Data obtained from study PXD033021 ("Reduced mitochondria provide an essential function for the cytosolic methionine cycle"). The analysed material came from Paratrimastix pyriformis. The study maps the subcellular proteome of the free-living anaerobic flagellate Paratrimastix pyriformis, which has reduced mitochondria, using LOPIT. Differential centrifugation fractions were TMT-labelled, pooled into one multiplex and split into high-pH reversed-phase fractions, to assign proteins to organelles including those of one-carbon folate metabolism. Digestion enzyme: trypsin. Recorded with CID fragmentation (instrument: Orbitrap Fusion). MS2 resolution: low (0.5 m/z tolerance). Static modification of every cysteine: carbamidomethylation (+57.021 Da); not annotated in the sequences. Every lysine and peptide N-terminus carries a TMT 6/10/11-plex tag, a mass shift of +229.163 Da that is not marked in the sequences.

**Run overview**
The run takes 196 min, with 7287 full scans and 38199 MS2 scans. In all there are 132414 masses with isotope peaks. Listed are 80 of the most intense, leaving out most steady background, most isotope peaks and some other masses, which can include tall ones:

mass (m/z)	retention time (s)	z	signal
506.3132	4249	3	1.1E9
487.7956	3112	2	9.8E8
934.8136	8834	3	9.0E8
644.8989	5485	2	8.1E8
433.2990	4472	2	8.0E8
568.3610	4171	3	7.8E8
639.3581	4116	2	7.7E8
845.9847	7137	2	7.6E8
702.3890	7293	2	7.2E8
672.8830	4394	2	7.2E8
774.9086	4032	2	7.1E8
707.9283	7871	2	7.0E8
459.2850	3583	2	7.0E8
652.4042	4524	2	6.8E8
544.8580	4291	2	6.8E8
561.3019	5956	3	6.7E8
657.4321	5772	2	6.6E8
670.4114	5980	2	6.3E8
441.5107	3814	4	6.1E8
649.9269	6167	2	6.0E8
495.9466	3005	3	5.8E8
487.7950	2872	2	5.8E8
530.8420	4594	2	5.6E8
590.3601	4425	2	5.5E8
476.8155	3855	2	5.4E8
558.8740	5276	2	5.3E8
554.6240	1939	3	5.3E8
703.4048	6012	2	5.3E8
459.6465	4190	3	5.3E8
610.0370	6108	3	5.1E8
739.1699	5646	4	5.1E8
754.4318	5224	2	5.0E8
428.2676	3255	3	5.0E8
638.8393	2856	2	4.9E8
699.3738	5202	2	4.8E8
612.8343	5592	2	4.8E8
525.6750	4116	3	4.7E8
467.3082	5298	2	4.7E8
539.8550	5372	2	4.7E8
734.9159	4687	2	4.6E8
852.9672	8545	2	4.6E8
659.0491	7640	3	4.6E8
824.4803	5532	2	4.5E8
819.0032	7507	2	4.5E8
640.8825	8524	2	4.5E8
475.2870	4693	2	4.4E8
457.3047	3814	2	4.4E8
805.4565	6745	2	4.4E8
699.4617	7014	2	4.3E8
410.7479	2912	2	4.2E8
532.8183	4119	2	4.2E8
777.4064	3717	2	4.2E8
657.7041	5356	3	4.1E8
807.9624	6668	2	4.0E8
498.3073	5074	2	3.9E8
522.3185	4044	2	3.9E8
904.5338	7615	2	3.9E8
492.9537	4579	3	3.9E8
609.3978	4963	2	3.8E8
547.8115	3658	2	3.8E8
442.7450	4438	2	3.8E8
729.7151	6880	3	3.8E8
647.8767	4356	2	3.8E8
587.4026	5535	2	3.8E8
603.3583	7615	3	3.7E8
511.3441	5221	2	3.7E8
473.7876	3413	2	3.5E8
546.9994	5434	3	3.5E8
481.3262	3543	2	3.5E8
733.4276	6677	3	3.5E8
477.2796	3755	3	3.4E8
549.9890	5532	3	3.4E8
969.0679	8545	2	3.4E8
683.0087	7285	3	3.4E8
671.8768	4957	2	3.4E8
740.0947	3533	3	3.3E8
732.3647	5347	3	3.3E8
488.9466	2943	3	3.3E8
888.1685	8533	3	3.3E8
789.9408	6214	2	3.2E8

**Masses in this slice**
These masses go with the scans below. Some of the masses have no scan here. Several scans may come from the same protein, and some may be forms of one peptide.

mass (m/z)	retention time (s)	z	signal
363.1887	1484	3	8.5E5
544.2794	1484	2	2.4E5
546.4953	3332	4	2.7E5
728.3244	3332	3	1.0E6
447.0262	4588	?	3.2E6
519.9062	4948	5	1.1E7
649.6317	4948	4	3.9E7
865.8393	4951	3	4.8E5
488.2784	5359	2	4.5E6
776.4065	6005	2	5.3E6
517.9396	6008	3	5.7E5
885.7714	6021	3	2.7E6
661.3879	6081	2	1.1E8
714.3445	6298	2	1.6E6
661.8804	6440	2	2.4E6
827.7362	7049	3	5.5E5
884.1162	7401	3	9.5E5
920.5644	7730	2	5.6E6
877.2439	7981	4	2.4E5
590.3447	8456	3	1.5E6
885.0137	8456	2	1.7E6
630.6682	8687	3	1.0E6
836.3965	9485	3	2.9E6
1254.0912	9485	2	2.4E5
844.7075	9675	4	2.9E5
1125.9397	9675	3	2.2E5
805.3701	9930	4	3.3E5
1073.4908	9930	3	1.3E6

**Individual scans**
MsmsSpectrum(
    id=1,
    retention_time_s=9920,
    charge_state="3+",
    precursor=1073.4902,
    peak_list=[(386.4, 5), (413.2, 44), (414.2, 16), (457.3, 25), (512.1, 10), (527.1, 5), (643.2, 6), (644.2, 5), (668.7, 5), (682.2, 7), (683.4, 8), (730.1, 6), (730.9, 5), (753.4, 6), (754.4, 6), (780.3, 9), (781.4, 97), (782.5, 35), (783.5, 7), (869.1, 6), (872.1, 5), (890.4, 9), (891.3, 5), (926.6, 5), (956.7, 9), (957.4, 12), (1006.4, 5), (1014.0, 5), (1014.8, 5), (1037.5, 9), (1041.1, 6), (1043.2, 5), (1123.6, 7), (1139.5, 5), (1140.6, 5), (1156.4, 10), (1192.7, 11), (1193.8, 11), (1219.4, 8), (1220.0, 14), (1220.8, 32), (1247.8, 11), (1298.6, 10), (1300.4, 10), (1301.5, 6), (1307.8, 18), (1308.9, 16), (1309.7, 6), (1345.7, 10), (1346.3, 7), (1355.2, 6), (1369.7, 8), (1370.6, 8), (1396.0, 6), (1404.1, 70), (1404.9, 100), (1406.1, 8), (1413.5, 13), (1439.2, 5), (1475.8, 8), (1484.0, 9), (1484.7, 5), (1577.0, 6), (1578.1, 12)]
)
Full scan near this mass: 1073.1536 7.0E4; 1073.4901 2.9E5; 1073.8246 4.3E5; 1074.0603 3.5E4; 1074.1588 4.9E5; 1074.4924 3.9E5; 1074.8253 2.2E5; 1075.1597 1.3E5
Fragment ions: 413.2 = y3 +CPH, 512.1 = y4 +V, 643.2 = y5 +M, 890.4 = y7 +CS, 1037.5 = y8 +F, 1298.6 = y10 +CT, 1369.7 = y11 +A, 956.7 = y16++, 1014.0 = y17++ +D, 1219.4 = y20++ +PQW, 386.4 = b2 +GV, 457.3 = b3 +A, 781.4 = b6 +PQV, 1192.7 = b9 +PQW, 1307.8 = b10 +D, 1404.9 = b11 +P, 869.1 = b14++ +TAC, 1041.1 = b17++ +IAC, 1404.1 = b23++, 1484.0 = b24++ +C, 414.2 = y3 M+1, 782.5 = b6 M+1, 891.3 = y7 M+1, 1308.9 = b10 M+1, 1370.6 = y11 M+1
What it could be: {"GVAPQVPQWDPTACIACTFCSMVCPH": "firm, 99%"}
From: Pyruvate:ferredoxin oxidoreductase (PAPYR_12211, A0ABQ8U3W5)

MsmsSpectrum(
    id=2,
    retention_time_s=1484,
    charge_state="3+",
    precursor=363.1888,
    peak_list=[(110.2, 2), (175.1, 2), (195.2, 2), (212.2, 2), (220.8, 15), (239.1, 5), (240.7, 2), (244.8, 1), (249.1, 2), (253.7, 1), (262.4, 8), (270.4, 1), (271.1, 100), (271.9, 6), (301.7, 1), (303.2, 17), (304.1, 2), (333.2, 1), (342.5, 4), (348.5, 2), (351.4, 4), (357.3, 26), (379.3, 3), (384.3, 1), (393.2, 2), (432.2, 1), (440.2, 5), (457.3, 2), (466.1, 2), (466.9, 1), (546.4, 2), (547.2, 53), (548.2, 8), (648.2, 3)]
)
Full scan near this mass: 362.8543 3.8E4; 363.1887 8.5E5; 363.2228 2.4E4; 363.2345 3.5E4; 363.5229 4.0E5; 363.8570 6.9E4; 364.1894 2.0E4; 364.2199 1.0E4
Fragment ions: 175.1 = y1 +R, 303.2 = y2 +Q, 440.2 = y3 +H, 220.8 = y3++, 271.1 = y4++ +T, 547.2 = b3 +MAD, 648.2 = b4 +T, 393.2 = b5++ +H, 357.3 = p-H2O+++, 548.2 = b3 M+1
What it could be: {"MADTHQR": "firm, 99%"}
From: Pyruvate:ferredoxin oxidoreductase (PAPYR_12211, A0ABQ8U3W5)

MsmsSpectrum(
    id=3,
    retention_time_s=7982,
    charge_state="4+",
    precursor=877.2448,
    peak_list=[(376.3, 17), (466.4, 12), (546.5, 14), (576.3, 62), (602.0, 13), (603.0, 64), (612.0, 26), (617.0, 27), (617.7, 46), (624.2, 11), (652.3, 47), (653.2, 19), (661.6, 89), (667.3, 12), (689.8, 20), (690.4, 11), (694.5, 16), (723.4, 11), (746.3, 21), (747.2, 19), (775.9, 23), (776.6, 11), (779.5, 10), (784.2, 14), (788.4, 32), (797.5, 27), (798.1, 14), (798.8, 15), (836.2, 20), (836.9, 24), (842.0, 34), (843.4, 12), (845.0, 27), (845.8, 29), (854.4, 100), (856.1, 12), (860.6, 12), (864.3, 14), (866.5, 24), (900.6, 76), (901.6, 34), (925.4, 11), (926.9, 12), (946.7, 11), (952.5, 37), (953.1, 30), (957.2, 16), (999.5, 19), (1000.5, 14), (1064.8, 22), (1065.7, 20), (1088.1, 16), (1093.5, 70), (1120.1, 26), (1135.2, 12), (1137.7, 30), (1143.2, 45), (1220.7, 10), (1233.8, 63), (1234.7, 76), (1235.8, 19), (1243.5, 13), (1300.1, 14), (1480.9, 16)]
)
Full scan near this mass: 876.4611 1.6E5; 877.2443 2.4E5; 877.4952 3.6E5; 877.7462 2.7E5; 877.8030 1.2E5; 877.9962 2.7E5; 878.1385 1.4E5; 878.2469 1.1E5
Fragment ions: 843.4 = y9, 900.6 = y10 +G, 999.5 = y11 +V, 1233.8 = y13 +PH, 617.7 = y13++, 957.2 = y20++, 1064.8 = y22++ +NT, 1093.5 = y23++ +G, 652.3 = b4, 612.0 = b9++, 661.6 = b10++ +V, 797.5 = b13++ +GNT, 854.4 = b14++ +L, 952.5 = b16++ or y29+++, 653.2 = b4 M+1, 901.6 = y10 M+1, 1000.5 = y11 M+1
What it could be: {"TLAHPCLSLVGNTLPVSALVPHVGGALPTATGR": "firm, 99%"}
From: Pyruvate:ferredoxin oxidoreductase (PAPYR_12211, A0ABQ8U3W5)

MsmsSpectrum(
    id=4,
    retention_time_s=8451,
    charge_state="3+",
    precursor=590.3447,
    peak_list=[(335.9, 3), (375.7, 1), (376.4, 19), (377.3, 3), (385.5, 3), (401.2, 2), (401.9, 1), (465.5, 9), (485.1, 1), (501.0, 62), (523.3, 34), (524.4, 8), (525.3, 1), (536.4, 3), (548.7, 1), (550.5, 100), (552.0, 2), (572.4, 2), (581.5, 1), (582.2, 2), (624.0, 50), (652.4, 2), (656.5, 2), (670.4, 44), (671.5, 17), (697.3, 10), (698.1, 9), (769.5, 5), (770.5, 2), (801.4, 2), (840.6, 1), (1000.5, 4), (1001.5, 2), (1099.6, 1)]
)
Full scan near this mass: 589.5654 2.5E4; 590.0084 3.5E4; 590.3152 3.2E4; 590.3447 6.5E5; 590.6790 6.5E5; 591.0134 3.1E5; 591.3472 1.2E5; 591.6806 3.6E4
Fragment ions: 376.4 = y1 +K, 523.3 = y2 +F, 769.5 = y4 +VF, 385.5 = y4++, 840.6 = y5 +A, 801.4 = b5, 401.2 = b5++, 465.5 = b6++ +Q, 1000.5 = b7 +A, 501.0 = b7++, 624.0 = b9++ +VF, 697.3 = b10++ +F, 550.5 = y7++ or b8++, 670.4 = y3 or b4, 377.3 = y1 M+1, 524.4 = y2 M+1, 770.5 = y4 M+1, 1001.5 = b7 M+1
What it could be: {"INNVMQAVFFK": "firm, 99%"}
From: Pyruvate:ferredoxin oxidoreductase (PAPYR_12211, A0ABQ8U3W5)

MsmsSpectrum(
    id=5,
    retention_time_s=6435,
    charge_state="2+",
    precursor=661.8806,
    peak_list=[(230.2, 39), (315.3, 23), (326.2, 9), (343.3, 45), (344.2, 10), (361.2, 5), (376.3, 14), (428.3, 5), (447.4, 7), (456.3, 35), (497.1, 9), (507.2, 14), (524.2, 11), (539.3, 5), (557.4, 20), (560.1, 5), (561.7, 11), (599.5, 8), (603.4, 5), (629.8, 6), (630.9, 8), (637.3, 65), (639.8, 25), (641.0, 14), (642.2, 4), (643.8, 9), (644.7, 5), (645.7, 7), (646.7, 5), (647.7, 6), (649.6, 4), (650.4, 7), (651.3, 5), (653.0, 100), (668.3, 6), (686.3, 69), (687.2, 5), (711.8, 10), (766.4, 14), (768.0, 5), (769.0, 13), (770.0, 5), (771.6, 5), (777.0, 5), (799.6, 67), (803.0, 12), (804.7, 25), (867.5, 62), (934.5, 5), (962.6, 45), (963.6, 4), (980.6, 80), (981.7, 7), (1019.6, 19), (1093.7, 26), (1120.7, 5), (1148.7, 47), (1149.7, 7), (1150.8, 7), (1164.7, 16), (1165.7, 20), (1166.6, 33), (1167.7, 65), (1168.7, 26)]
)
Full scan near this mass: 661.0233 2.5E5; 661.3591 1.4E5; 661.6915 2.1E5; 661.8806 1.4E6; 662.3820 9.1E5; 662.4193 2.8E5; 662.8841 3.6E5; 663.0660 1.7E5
Fragment ions: 361.2 = y3 +GER, 524.2 = y4 +Y, 637.3 = y5 +L, 766.4 = y6 +Q(+0.98), 867.5 = y7 +T, 980.6 = y8 +L, 343.3 = b1 +L, 456.3 = b2 +L, 557.4 = b3 +T, 686.3 = b4 +Q(+0.98), 799.6 = b5 +L, 962.6 = b6 +Y, 1019.6 = b7 +G, 1148.7 = b8 +E, 507.2 = y4-NH3, 539.3 = b3-H2O, 315.3 = a1, 428.3 = a2, 771.6 = a5, 1120.7 = a8, 653.0 = p-H2O++, 687.2 = b4 M+1, 963.6 = b6 M+1, 981.7 = y8 M+1, 1149.7 = b8 M+1
What it could be: {"LLTQ(+0.98)LYGER": "firm, 99%"}
From: Pyruvate:ferredoxin oxidoreductase (PAPYR_12211, A0ABQ8U3W5)

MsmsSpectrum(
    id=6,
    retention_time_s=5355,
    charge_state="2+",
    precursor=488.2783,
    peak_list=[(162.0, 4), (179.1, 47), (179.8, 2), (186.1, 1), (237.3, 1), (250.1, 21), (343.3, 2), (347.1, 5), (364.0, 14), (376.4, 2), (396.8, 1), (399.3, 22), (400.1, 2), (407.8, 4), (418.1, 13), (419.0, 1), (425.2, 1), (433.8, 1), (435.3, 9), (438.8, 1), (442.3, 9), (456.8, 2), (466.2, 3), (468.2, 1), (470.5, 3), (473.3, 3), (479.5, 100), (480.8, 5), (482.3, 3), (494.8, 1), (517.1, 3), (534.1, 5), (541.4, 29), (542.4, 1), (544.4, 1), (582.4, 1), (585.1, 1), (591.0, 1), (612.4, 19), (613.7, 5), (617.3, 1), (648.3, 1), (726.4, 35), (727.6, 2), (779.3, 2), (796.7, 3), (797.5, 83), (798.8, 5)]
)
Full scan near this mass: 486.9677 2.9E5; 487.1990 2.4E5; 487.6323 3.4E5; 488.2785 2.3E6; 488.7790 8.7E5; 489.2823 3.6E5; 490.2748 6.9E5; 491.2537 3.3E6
Fragment ions: 179.1 = y1 +C, 250.1 = y2 +A, 364.0 = y3 +N, 435.3 = y4 +A, 534.1 = y5 +V, 442.3 = b2 +LV, 541.4 = b3 +V, 612.4 = b4 +A, 726.4 = b5 +N, 797.5 = b6 +A, 162.0 = y1-NH3, 347.1 = y3-NH3, 418.1 = y4-NH3, 517.1 = y5-NH3, 479.5 = p-H2O++, 419.0 = y4-NH3 M+1, 542.4 = b3 M+1, 727.6 = b5 M+1
What it could be: {"LVVANAC": "firm, 99%"}
From: Pyruvate:ferredoxin oxidoreductase (PAPYR_12211, A0ABQ8U3W5)

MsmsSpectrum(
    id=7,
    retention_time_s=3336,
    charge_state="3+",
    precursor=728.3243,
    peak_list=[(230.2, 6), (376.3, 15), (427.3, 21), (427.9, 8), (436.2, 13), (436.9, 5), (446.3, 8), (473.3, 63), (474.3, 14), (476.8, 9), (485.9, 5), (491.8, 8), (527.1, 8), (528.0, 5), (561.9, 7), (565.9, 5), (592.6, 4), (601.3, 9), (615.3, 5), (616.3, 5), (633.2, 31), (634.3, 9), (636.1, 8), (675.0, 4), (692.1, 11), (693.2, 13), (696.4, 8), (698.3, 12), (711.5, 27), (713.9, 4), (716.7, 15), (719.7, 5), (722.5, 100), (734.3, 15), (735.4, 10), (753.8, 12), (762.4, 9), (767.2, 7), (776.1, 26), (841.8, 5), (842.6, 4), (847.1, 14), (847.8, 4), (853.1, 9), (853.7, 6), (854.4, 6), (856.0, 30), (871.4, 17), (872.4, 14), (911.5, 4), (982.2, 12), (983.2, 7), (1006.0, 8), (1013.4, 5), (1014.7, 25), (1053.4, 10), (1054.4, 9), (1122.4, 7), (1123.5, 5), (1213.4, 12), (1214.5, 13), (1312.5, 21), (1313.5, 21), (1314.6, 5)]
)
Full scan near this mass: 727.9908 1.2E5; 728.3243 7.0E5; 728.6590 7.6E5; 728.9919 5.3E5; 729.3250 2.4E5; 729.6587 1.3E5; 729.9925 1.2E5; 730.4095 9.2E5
Fragment ions: 376.3 = y1 +K, 473.3 = y2 +P, 633.2 = y3 +C, 734.3 = y4 +T, 871.4 = y5 +H, 436.2 = y5++, 565.9 = y7++ +CV, 601.3 = y8++ +A, 636.1 = b3 +DCM, 693.2 = b4 +G, 853.1 = b5 +C, 982.2 = b6 +E, 1053.4 = b7 +A, 527.1 = b7++, 1213.4 = b8 +C, 776.1 = b11++ +VHT, 856.0 = b12++ +C, 615.3 = y3-H2O, 616.3 = y3-NH3, 854.4 = y5-NH3, 1313.5 = y9-NH3, 427.3 = b5++ or y5-H2O++, 1312.5 = b9 or y9-H2O, 722.5 = p-H2O+++, 474.3 = y2 M+1, 634.3 = y3 M+1, 983.2 = b6 M+1, 1054.4 = b7 M+1, 1314.6 = y9-NH3 M+1
What it could be: {"DCMGCEACVHTCPK": "firm, 99%"}
From: Pyruvate:ferredoxin oxidoreductase (PAPYR_12211, A0ABQ8U3W5)

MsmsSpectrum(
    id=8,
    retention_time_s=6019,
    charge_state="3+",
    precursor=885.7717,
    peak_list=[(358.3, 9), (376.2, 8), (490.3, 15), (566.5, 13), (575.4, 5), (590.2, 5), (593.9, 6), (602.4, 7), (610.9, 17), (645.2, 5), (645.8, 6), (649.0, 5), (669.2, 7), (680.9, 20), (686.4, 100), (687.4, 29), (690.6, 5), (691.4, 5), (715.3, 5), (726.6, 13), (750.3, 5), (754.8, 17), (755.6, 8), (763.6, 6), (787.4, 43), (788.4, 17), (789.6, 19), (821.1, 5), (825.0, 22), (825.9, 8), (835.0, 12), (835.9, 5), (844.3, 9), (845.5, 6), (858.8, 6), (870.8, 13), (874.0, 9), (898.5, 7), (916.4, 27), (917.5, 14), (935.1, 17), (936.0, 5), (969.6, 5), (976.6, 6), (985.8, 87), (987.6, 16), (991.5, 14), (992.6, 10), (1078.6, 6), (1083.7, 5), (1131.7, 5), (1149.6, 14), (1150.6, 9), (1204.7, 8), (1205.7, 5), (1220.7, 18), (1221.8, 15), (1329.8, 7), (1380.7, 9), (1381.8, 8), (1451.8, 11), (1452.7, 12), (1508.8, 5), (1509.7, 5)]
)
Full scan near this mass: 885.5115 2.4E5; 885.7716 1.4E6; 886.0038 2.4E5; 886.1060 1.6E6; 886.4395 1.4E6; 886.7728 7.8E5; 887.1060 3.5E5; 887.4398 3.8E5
Fragment ions: 376.2 = y1 +K, 490.3 = y2 +N, 686.4 = y4 +PV, 787.4 = y5 +T, 916.4 = y6 +E, 987.6 = y7 +A, 1204.7 = y9 +GC, 789.6 = y13++, 602.4 = b3 +QPM(+15.99), 715.3 = b4 +L, 844.3 = b5 +E, 991.5 = b6 +F, 1078.6 = b7 +S, 1220.7 = b9 +AA, 610.9 = b9++, 1380.7 = b10 +C, 1451.8 = b11 +A, 726.6 = b11++, 1508.8 = b12 +G, 754.8 = b12++, 835.0 = b13++ +C, 870.8 = b14++ +A, 935.1 = b15++ +E, 985.8 = b16++ +T, 1083.7 = b18++ +PV, 898.5 = y6-H2O, 969.6 = y7-H2O, 976.6 = b16-H2O++, 358.3 = b1 or y1-H2O, 1149.6 = b8 or y19++, 687.4 = y4 M+1, 788.4 = y5 M+1, 845.5 = b5 M+1, 917.5 = y6 M+1, 992.6 = b6 M+1, 1205.7 = y9 M+1, 1221.8 = b9 M+1, 1381.8 = b10 M+1, 1452.7 = b11 M+1, 1509.7 = b12 M+1
What it could be: {"QPM(+15.99)LEFSAACAGCAETPVNK": "firm, 99%"}
From: Pyruvate:ferredoxin oxidoreductase (PAPYR_12211, A0ABQ8U3W5)

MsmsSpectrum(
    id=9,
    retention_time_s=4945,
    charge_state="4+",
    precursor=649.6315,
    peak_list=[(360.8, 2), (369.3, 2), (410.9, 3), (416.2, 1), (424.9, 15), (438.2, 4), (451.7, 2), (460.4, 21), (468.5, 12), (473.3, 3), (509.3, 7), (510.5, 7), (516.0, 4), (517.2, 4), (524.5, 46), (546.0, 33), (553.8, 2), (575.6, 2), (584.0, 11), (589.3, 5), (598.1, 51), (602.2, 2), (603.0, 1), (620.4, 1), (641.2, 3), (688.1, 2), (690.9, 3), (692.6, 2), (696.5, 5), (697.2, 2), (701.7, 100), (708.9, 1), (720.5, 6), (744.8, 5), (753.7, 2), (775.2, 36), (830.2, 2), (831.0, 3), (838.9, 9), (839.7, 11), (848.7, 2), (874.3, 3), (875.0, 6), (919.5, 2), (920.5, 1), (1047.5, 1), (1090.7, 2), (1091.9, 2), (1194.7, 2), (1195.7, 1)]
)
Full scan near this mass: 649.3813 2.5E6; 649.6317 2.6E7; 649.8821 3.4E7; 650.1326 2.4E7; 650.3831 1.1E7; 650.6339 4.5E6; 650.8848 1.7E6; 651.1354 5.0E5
Fragment ions: 473.3 = y2 +PK, 546.0 = y5++ +PYK, 701.7 = y8++ +PTI, 775.2 = y9++ +F, 517.2 = y9+++, 838.9 = y10++ +Q, 438.2 = b2 +AH, 509.3 = b3 +A, 720.5 = b5 +PN, 424.9 = b6++ +Q, 919.5 = b7 +A, 460.4 = b7++, 1047.5 = b8 +Q, 524.5 = b8++, 1194.7 = b9 +F, 598.1 = b9++, 697.2 = b11++ +PT, 753.7 = b12++ +I, 688.1 = b11-H2O++, 920.5 = b7 M+1, 1195.7 = b9 M+1
What it could be: {"AHAPNQAQFPTIPYKPK": "firm, 99%"}
From: Pyruvate:ferredoxin oxidoreductase (PAPYR_12211, A0ABQ8U3W5)

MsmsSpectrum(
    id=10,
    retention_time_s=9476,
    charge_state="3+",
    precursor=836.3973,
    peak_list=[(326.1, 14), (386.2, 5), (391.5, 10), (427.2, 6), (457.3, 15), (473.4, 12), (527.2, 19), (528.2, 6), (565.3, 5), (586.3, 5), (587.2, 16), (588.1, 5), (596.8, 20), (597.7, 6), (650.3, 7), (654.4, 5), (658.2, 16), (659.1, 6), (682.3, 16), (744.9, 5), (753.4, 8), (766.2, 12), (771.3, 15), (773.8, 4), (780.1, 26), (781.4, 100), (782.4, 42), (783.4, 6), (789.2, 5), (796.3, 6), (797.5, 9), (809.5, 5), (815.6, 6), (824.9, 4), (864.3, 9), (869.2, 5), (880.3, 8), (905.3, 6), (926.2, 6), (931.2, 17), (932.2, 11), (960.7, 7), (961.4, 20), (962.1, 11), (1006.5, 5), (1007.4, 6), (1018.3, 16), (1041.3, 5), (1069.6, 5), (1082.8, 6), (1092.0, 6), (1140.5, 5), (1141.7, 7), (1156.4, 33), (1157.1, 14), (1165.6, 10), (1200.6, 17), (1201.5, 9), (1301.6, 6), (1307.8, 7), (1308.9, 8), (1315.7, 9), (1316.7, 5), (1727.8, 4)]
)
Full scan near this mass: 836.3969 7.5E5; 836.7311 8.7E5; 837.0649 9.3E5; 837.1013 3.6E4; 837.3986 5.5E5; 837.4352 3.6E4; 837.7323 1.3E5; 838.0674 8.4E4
Compared with scan 1, the neutral mass is about 711.28 Da lighter. Shared peaks include scan 1's b2, b3, b6, b10 and b17++. Shifted by that mass: that scan's y8 to 326.1 (y2 here), y10 to 587.2 (y4 here), y11 to 658.2 (y5 here).
Fragment ions: 326.1 = y2 +FC, 427.2 = y3 +T, 587.2 = y4 +C, 658.2 = y5 +A, 771.3 = y6 +I, 931.2 = y7 +C, 1200.6 = y10 +PTA, 1315.7 = y11 +D, 386.2 = b2 +GV, 457.3 = b3 +A, 682.3 = b5 +PQ, 781.4 = b6 +V, 391.5 = b6++, 1006.5 = b8 +PQ, 596.8 = b9++ +W, 1307.8 = b10 +D, 789.2 = b13++ +PTA, 961.4 = b16++ +CIA, 1041.3 = b17++ +C, 780.1 = b13-H2O++, 1156.4 = b19-H2O++, 753.4 = b12++ or y6-H2O, 588.1 = y4 M+1, 659.1 = y5 M+1, 782.4 = b6 M+1, 932.2 = y7 M+1, 1201.5 = y10 M+1, 1316.7 = y11 M+1
What it could be: {"GVAPQVPQWDPTACIACTFC": "firm, 99%"}
From: Pyruvate:ferredoxin oxidoreductase (PAPYR_12211, A0ABQ8U3W5)

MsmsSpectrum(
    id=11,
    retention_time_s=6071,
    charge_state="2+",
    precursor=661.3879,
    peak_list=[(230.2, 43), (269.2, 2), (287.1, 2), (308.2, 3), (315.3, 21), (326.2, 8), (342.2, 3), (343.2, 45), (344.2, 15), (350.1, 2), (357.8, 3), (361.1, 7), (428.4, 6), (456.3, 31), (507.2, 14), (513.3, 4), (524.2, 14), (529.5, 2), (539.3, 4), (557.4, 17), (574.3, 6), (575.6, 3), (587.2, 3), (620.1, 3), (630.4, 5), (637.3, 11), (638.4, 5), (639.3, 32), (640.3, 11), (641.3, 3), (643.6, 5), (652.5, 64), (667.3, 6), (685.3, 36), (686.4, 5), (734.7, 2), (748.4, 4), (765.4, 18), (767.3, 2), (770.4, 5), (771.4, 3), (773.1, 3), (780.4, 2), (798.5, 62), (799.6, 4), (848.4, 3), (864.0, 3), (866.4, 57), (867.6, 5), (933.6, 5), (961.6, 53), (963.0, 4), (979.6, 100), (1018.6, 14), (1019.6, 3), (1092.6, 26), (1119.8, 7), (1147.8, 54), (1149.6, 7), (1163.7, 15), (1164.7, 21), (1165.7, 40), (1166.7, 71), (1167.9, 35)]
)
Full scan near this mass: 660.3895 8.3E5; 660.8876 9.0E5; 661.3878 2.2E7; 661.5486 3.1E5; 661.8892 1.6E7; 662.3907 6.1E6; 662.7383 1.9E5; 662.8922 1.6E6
Relative to scan 5, this peptide measures about 0.99 Da lighter. The peaks in common include scan 5's b1, b2, b3, y3, y4 and y5.
Fragment ions: 361.1 = y3 +GER, 524.2 = y4 +Y, 637.3 = y5 +L, 765.4 = y6 +Q, 866.4 = y7 +T, 979.6 = y8 +L, 343.2 = b1 +L, 456.3 = b2 +L, 557.4 = b3 +T, 685.3 = b4 +Q, 798.5 = b5 +L, 961.6 = b6 +Y, 1018.6 = b7 +G, 287.1 = y2-NH3, 507.2 = y4-NH3, 748.4 = y6-NH3, 848.4 = y7-H2O, 539.3 = b3-H2O, 780.4 = b5-H2O, 315.3 = a1, 428.4 = a2, 529.5 = a3, 933.6 = a6, 652.5 = p-H2O++, 638.4 = y5 M+1, 686.4 = b4 M+1, 799.6 = b5 M+1, 1019.6 = b7 M+1
What it could be: {"LLTQLYGER": "firm, 99%"}
From: Pyruvate:ferredoxin oxidoreductase (PAPYR_12211, A0ABQ8U3W5)

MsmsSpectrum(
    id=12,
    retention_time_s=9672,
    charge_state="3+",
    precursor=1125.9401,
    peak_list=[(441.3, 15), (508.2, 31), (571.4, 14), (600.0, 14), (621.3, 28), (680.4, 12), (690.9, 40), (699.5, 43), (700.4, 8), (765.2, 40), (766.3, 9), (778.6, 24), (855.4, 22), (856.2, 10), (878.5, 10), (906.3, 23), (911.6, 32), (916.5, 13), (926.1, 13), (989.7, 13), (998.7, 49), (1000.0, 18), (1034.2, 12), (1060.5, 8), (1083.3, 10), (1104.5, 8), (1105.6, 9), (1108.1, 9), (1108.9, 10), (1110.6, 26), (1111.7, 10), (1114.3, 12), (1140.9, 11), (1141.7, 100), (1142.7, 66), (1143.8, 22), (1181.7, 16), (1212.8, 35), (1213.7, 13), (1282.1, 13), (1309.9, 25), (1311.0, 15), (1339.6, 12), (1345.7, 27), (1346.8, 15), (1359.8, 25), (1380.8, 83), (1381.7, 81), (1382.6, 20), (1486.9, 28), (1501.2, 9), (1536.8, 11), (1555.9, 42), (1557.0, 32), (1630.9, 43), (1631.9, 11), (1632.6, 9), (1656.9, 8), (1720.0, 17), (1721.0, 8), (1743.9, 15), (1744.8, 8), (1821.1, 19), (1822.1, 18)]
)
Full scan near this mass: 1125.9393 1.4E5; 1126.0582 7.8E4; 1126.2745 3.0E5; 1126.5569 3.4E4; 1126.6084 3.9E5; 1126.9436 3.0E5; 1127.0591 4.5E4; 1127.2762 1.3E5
Fragment ions: 916.5 = y5, 1141.7 = y8 +PGA, 571.4 = y8++, 1212.8 = y9 +A, 1359.8 = y10 +F, 680.4 = y10++, 1555.9 = y12 +PV, 1656.9 = y13 +T, 998.7 = y16++ +PLE, 1034.2 = y17++ +A, 1339.6 = y23++, 699.5 = b4, 1110.6 = b8, 1181.7 = b9 +A, 1309.9 = b10 +Q, 1380.8 = b11 +A, 690.9 = b11++, 1720.0 = b14 +PLE, 1821.1 = b15 +T, 1345.7 = b24++, 989.7 = y16-H2O++, 778.6 = b5-H2O or y12++, 1501.2 = b26++ or y26-H2O++, 700.4 = b4 M+1, 1111.7 = b8 M+1, 1142.7 = y8 M+1, 1213.7 = y9 M+1, 1311.0 = b10 M+1, 1381.7 = b11 M+1, 1557.0 = y12 M+1, 1721.0 = b14 M+1, 1822.1 = b15 M+1
What it could be: {"QIEVPAGWAQAPLETPVFAPGATEYFK": "good, 90%"}
From: Pyruvate:ferredoxin oxidoreductase (PAPYR_12211, A0ABQ8U3W5)

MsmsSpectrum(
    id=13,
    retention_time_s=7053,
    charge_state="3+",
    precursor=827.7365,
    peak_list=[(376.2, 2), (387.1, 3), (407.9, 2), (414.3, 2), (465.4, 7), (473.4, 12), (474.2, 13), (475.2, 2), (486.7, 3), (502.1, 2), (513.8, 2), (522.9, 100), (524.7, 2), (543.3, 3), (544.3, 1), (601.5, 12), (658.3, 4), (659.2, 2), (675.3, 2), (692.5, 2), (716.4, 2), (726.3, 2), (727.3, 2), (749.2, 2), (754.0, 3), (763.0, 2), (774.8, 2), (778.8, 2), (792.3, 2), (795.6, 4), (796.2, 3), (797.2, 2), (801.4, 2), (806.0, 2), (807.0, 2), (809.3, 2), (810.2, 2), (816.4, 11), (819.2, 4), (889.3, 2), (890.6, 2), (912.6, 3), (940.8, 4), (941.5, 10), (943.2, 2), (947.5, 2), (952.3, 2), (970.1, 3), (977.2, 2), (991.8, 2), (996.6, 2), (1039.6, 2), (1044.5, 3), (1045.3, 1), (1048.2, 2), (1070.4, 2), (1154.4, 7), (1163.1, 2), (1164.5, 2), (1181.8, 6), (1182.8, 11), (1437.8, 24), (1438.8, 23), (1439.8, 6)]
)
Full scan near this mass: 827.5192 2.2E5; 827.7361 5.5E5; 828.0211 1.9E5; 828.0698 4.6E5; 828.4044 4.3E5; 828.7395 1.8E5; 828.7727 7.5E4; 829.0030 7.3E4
Fragment ions: 387.1 = y3 +PDR, 601.5 = y5 +TL, 1437.8 = y11, 970.1 = y15++, 543.3 = b3 +IAE, 658.3 = b4 +D, 465.4 = b6++ +RD, 1044.5 = b7 +N(+0.98), 522.9 = b7++, 754.0 = b10++ +WIY, 940.8 = b13++ +CVD, 1048.2 = b15++ +TL, 544.3 = b3 M+1, 659.2 = b4 M+1, 1045.3 = b7 M+1, 1438.8 = y11 M+1
What it could be: {"IAEDRDN(+0.98)WIYCVDTLPDR": "firm, 99%"}
From: Pyruvate:ferredoxin oxidoreductase (PAPYR_12211, A0ABQ8U3W5)

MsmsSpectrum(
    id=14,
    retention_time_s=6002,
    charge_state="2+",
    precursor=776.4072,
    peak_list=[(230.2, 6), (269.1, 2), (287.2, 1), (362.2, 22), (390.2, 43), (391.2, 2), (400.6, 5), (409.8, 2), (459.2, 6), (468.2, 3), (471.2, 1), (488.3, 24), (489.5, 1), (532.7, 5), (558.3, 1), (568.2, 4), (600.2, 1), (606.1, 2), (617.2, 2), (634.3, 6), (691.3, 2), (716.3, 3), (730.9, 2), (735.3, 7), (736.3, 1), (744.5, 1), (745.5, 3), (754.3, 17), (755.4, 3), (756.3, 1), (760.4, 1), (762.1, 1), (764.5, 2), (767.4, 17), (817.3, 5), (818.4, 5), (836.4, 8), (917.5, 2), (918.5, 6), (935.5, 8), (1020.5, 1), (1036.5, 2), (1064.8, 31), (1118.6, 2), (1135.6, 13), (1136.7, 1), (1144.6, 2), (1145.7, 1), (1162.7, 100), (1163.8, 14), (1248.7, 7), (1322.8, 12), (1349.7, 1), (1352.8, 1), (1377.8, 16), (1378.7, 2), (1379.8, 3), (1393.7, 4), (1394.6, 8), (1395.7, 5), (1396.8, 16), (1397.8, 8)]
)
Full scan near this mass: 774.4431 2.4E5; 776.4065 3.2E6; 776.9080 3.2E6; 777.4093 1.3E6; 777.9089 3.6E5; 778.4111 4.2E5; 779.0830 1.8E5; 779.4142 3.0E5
Fragment ions: 488.3 = y4, 918.5 = y8, 1162.7 = y10 +PF, 390.2 = b1 +C, 634.3 = b3 +PF, 735.3 = b4 +T, 836.4 = b5 +T, 935.5 = b6 +V, 1064.8 = b7 +E, 1135.6 = b8 +A, 1248.7 = b9 +L, 1377.8 = b10 +E, 1144.6 = y10-H2O, 818.4 = b5-H2O, 917.5 = b6-H2O, 362.2 = a1, 459.2 = a2, 767.4 = p-H2O++, 391.2 = b1 M+1, 736.3 = b4 M+1, 1136.7 = b8 M+1, 1163.8 = y10 M+1, 1378.7 = b10 M+1
What it could be: {"CPFTTVEALER": "firm, 99%"}
From: Pyruvate:ferredoxin oxidoreductase (PAPYR_12211, A0ABQ8U3W5)

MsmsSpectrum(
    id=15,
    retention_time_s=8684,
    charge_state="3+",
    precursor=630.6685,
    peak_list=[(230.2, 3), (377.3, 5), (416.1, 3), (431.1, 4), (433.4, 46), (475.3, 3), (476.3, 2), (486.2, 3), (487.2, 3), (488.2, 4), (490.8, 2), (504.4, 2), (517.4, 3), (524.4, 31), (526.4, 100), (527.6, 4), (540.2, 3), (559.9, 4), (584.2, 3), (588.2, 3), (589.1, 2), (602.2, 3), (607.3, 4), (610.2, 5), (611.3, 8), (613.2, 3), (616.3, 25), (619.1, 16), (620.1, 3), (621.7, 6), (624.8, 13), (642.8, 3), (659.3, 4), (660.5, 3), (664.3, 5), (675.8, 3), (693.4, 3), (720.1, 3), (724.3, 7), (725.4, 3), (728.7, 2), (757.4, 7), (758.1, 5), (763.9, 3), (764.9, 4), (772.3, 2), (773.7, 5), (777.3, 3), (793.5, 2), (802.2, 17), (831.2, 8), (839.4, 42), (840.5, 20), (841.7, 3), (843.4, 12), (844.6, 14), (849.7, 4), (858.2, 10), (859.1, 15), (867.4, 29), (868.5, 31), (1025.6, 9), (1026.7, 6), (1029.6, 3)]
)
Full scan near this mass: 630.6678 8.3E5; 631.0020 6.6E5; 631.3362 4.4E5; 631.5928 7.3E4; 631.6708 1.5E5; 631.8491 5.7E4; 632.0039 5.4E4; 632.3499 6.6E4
Fragment ions: 416.1 = y4, 588.2 = y6 +TA, 659.3 = y7 +A, 772.3 = y8 +I, 843.4 = y9 +A, 490.8 = y10++ +D(+21.98), 526.4 = y11++ +A, 675.8 = y14++ +AID, 757.4 = y15++ +Y, 377.3 = b1 +F, 540.2 = b2 +Y, 611.3 = b3 +A, 724.3 = b4 +I, 839.4 = b5 +D, 524.4 = b7++ +AD(+21.98), 616.3 = b9++ +AI, 802.2 = b14++, 858.2 = b15++ +L, 624.8 = p-H2O+++, 725.4 = b4 M+1, 840.5 = b5 M+1
What it could be: {"FYAIDADAIATAAGLR and a sodium ion in place of a proton (+21.982 Da), position not fixed by the fragments": "good, 90%"}
From: Pyruvate:ferredoxin oxidoreductase (PAPYR_12211, A0ABQ8U3W5)

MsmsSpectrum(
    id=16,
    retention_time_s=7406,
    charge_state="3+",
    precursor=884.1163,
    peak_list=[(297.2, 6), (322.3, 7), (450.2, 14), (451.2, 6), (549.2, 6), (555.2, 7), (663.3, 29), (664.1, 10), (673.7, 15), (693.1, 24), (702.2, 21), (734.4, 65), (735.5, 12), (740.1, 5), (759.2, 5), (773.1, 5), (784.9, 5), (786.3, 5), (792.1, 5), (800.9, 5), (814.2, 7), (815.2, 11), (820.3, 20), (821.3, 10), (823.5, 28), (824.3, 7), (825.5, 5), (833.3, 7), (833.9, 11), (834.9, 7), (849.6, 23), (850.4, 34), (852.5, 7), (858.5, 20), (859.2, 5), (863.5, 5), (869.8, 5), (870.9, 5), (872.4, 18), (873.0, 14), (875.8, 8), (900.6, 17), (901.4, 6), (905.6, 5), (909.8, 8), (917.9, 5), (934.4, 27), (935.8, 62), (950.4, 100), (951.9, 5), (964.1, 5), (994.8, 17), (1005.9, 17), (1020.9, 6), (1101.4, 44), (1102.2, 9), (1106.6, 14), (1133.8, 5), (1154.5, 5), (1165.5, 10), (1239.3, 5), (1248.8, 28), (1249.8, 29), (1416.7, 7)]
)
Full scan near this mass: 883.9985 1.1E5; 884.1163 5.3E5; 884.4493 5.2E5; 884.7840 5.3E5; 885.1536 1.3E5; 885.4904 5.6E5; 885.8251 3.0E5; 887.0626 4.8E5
Fragment ions: 322.3 = y2 +FR, 450.2 = y3 +Q, 549.2 = y4 +V, 663.3 = y5 +N, 734.4 = y6 +A, 833.3 = y7 +V, 934.4 = y8 +T, 1106.6 = y10 +TA, 702.2 = y13++ +PAQ, 858.5 = y16++ +PTD, 820.3 = b5, 935.8 = b6 +D, 1133.8 = b8 +PT, 1248.8 = b9 +D, 1416.7 = b11 +PA, 773.1 = b12++ +Q, 823.5 = b13++ +T, 909.8 = b15++ +AT, 994.8 = b17++ +VA, 1101.4 = b19++ +NV, 1165.5 = b20++ +Q, 693.1 = y13-H2O++, 800.9 = y15-H2O++, 849.6 = y16-H2O++, 900.6 = b15-H2O++, 950.4 = b16-H2O++, 673.7 = b10++ or b4, 664.1 = y5 M+1, 735.5 = y6 M+1, 821.3 = b5 M+1
What it could be: {"SNEIFDPTDPAQTATVANVQFR": "firm, 99%"}
From: Pyruvate:ferredoxin oxidoreductase (PAPYR_12211, A0ABQ8U3W5)

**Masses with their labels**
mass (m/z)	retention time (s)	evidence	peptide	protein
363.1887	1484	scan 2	MADTHQR	Pyruvate:ferredoxin oxidoreductase (A0ABQ8U3W5)
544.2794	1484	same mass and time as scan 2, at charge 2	MADTHQR	Pyruvate:ferredoxin oxidoreductase (A0ABQ8U3W5)
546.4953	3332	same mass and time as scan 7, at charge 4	DCMGCEACVHTCPK	Pyruvate:ferredoxin oxidoreductase (A0ABQ8U3W5)
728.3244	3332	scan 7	DCMGCEACVHTCPK	Pyruvate:ferredoxin oxidoreductase (A0ABQ8U3W5)
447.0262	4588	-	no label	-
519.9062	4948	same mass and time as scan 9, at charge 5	AHAPNQAQFPTIPYKPK	Pyruvate:ferredoxin oxidoreductase (A0ABQ8U3W5)
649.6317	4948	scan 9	AHAPNQAQFPTIPYKPK	Pyruvate:ferredoxin oxidoreductase (A0ABQ8U3W5)
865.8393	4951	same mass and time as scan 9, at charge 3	AHAPNQAQFPTIPYKPK	Pyruvate:ferredoxin oxidoreductase (A0ABQ8U3W5)
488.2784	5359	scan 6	LVVANAC	Pyruvate:ferredoxin oxidoreductase (A0ABQ8U3W5)
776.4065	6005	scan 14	CPFTTVEALER	Pyruvate:ferredoxin oxidoreductase (A0ABQ8U3W5)
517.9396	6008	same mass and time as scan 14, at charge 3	CPFTTVEALER	Pyruvate:ferredoxin oxidoreductase (A0ABQ8U3W5)
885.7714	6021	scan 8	QPM(+15.99)LEFSAACAGCAETPVNK	Pyruvate:ferredoxin oxidoreductase (A0ABQ8U3W5)
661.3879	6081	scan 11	LLTQLYGER	Pyruvate:ferredoxin oxidoreductase (A0ABQ8U3W5)
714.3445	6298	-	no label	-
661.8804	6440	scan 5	LLTQ(+0.98)LYGER	Pyruvate:ferredoxin oxidoreductase (A0ABQ8U3W5)
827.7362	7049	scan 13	IAEDRDN(+0.98)WIYCVDTLPDR	Pyruvate:ferredoxin oxidoreductase (A0ABQ8U3W5)
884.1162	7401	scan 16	SNEIFDPTDPAQTATVANVQFR	Pyruvate:ferredoxin oxidoreductase (A0ABQ8U3W5)
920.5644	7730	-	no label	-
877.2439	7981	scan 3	TLAHPCLSLVGNTLPVSALVPHVGGALPTATGR	Pyruvate:ferredoxin oxidoreductase (A0ABQ8U3W5)
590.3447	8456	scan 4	INNVMQAVFFK	Pyruvate:ferredoxin oxidoreductase (A0ABQ8U3W5)
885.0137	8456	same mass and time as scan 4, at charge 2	INNVMQAVFFK	Pyruvate:ferredoxin oxidoreductase (A0ABQ8U3W5)
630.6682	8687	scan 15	FYAIDADAIATAAGLR plus a sodium ion in place of a proton (+21.982 Da), site not determined	Pyruvate:ferredoxin oxidoreductase (A0ABQ8U3W5)
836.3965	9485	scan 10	GVAPQVPQWDPTACIACTFC	Pyruvate:ferredoxin oxidoreductase (A0ABQ8U3W5)
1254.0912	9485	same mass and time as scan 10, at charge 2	GVAPQVPQWDPTACIACTFC	Pyruvate:ferredoxin oxidoreductase (A0ABQ8U3W5)
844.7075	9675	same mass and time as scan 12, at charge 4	QIEVPAGWAQAPLETPVFAPGATEYFK	Pyruvate:ferredoxin oxidoreductase (A0ABQ8U3W5)
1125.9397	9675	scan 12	QIEVPAGWAQAPLETPVFAPGATEYFK	Pyruvate:ferredoxin oxidoreductase (A0ABQ8U3W5)
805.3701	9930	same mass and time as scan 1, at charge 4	GVAPQVPQWDPTACIACTFCSMVCPH	Pyruvate:ferredoxin oxidoreductase (A0ABQ8U3W5)
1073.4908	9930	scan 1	GVAPQVPQWDPTACIACTFCSMVCPH	Pyruvate:ferredoxin oxidoreductase (A0ABQ8U3W5)

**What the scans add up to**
- Scans 1, 2, 3, 4, 5, 6, 7, 8, 9, 10, 11, 12, 13, 14, 15 and 16: 15 peptides of Pyruvate:ferredoxin oxidoreductase (PAPYR_12211, A0ABQ8U3W5). These scans cover residues 1229-1239, 1256-1271, 1274-1284, 1330-1389, 1394-1419, 1433-1449, 1462-1475 and 1480-1562 of its 1870 residues.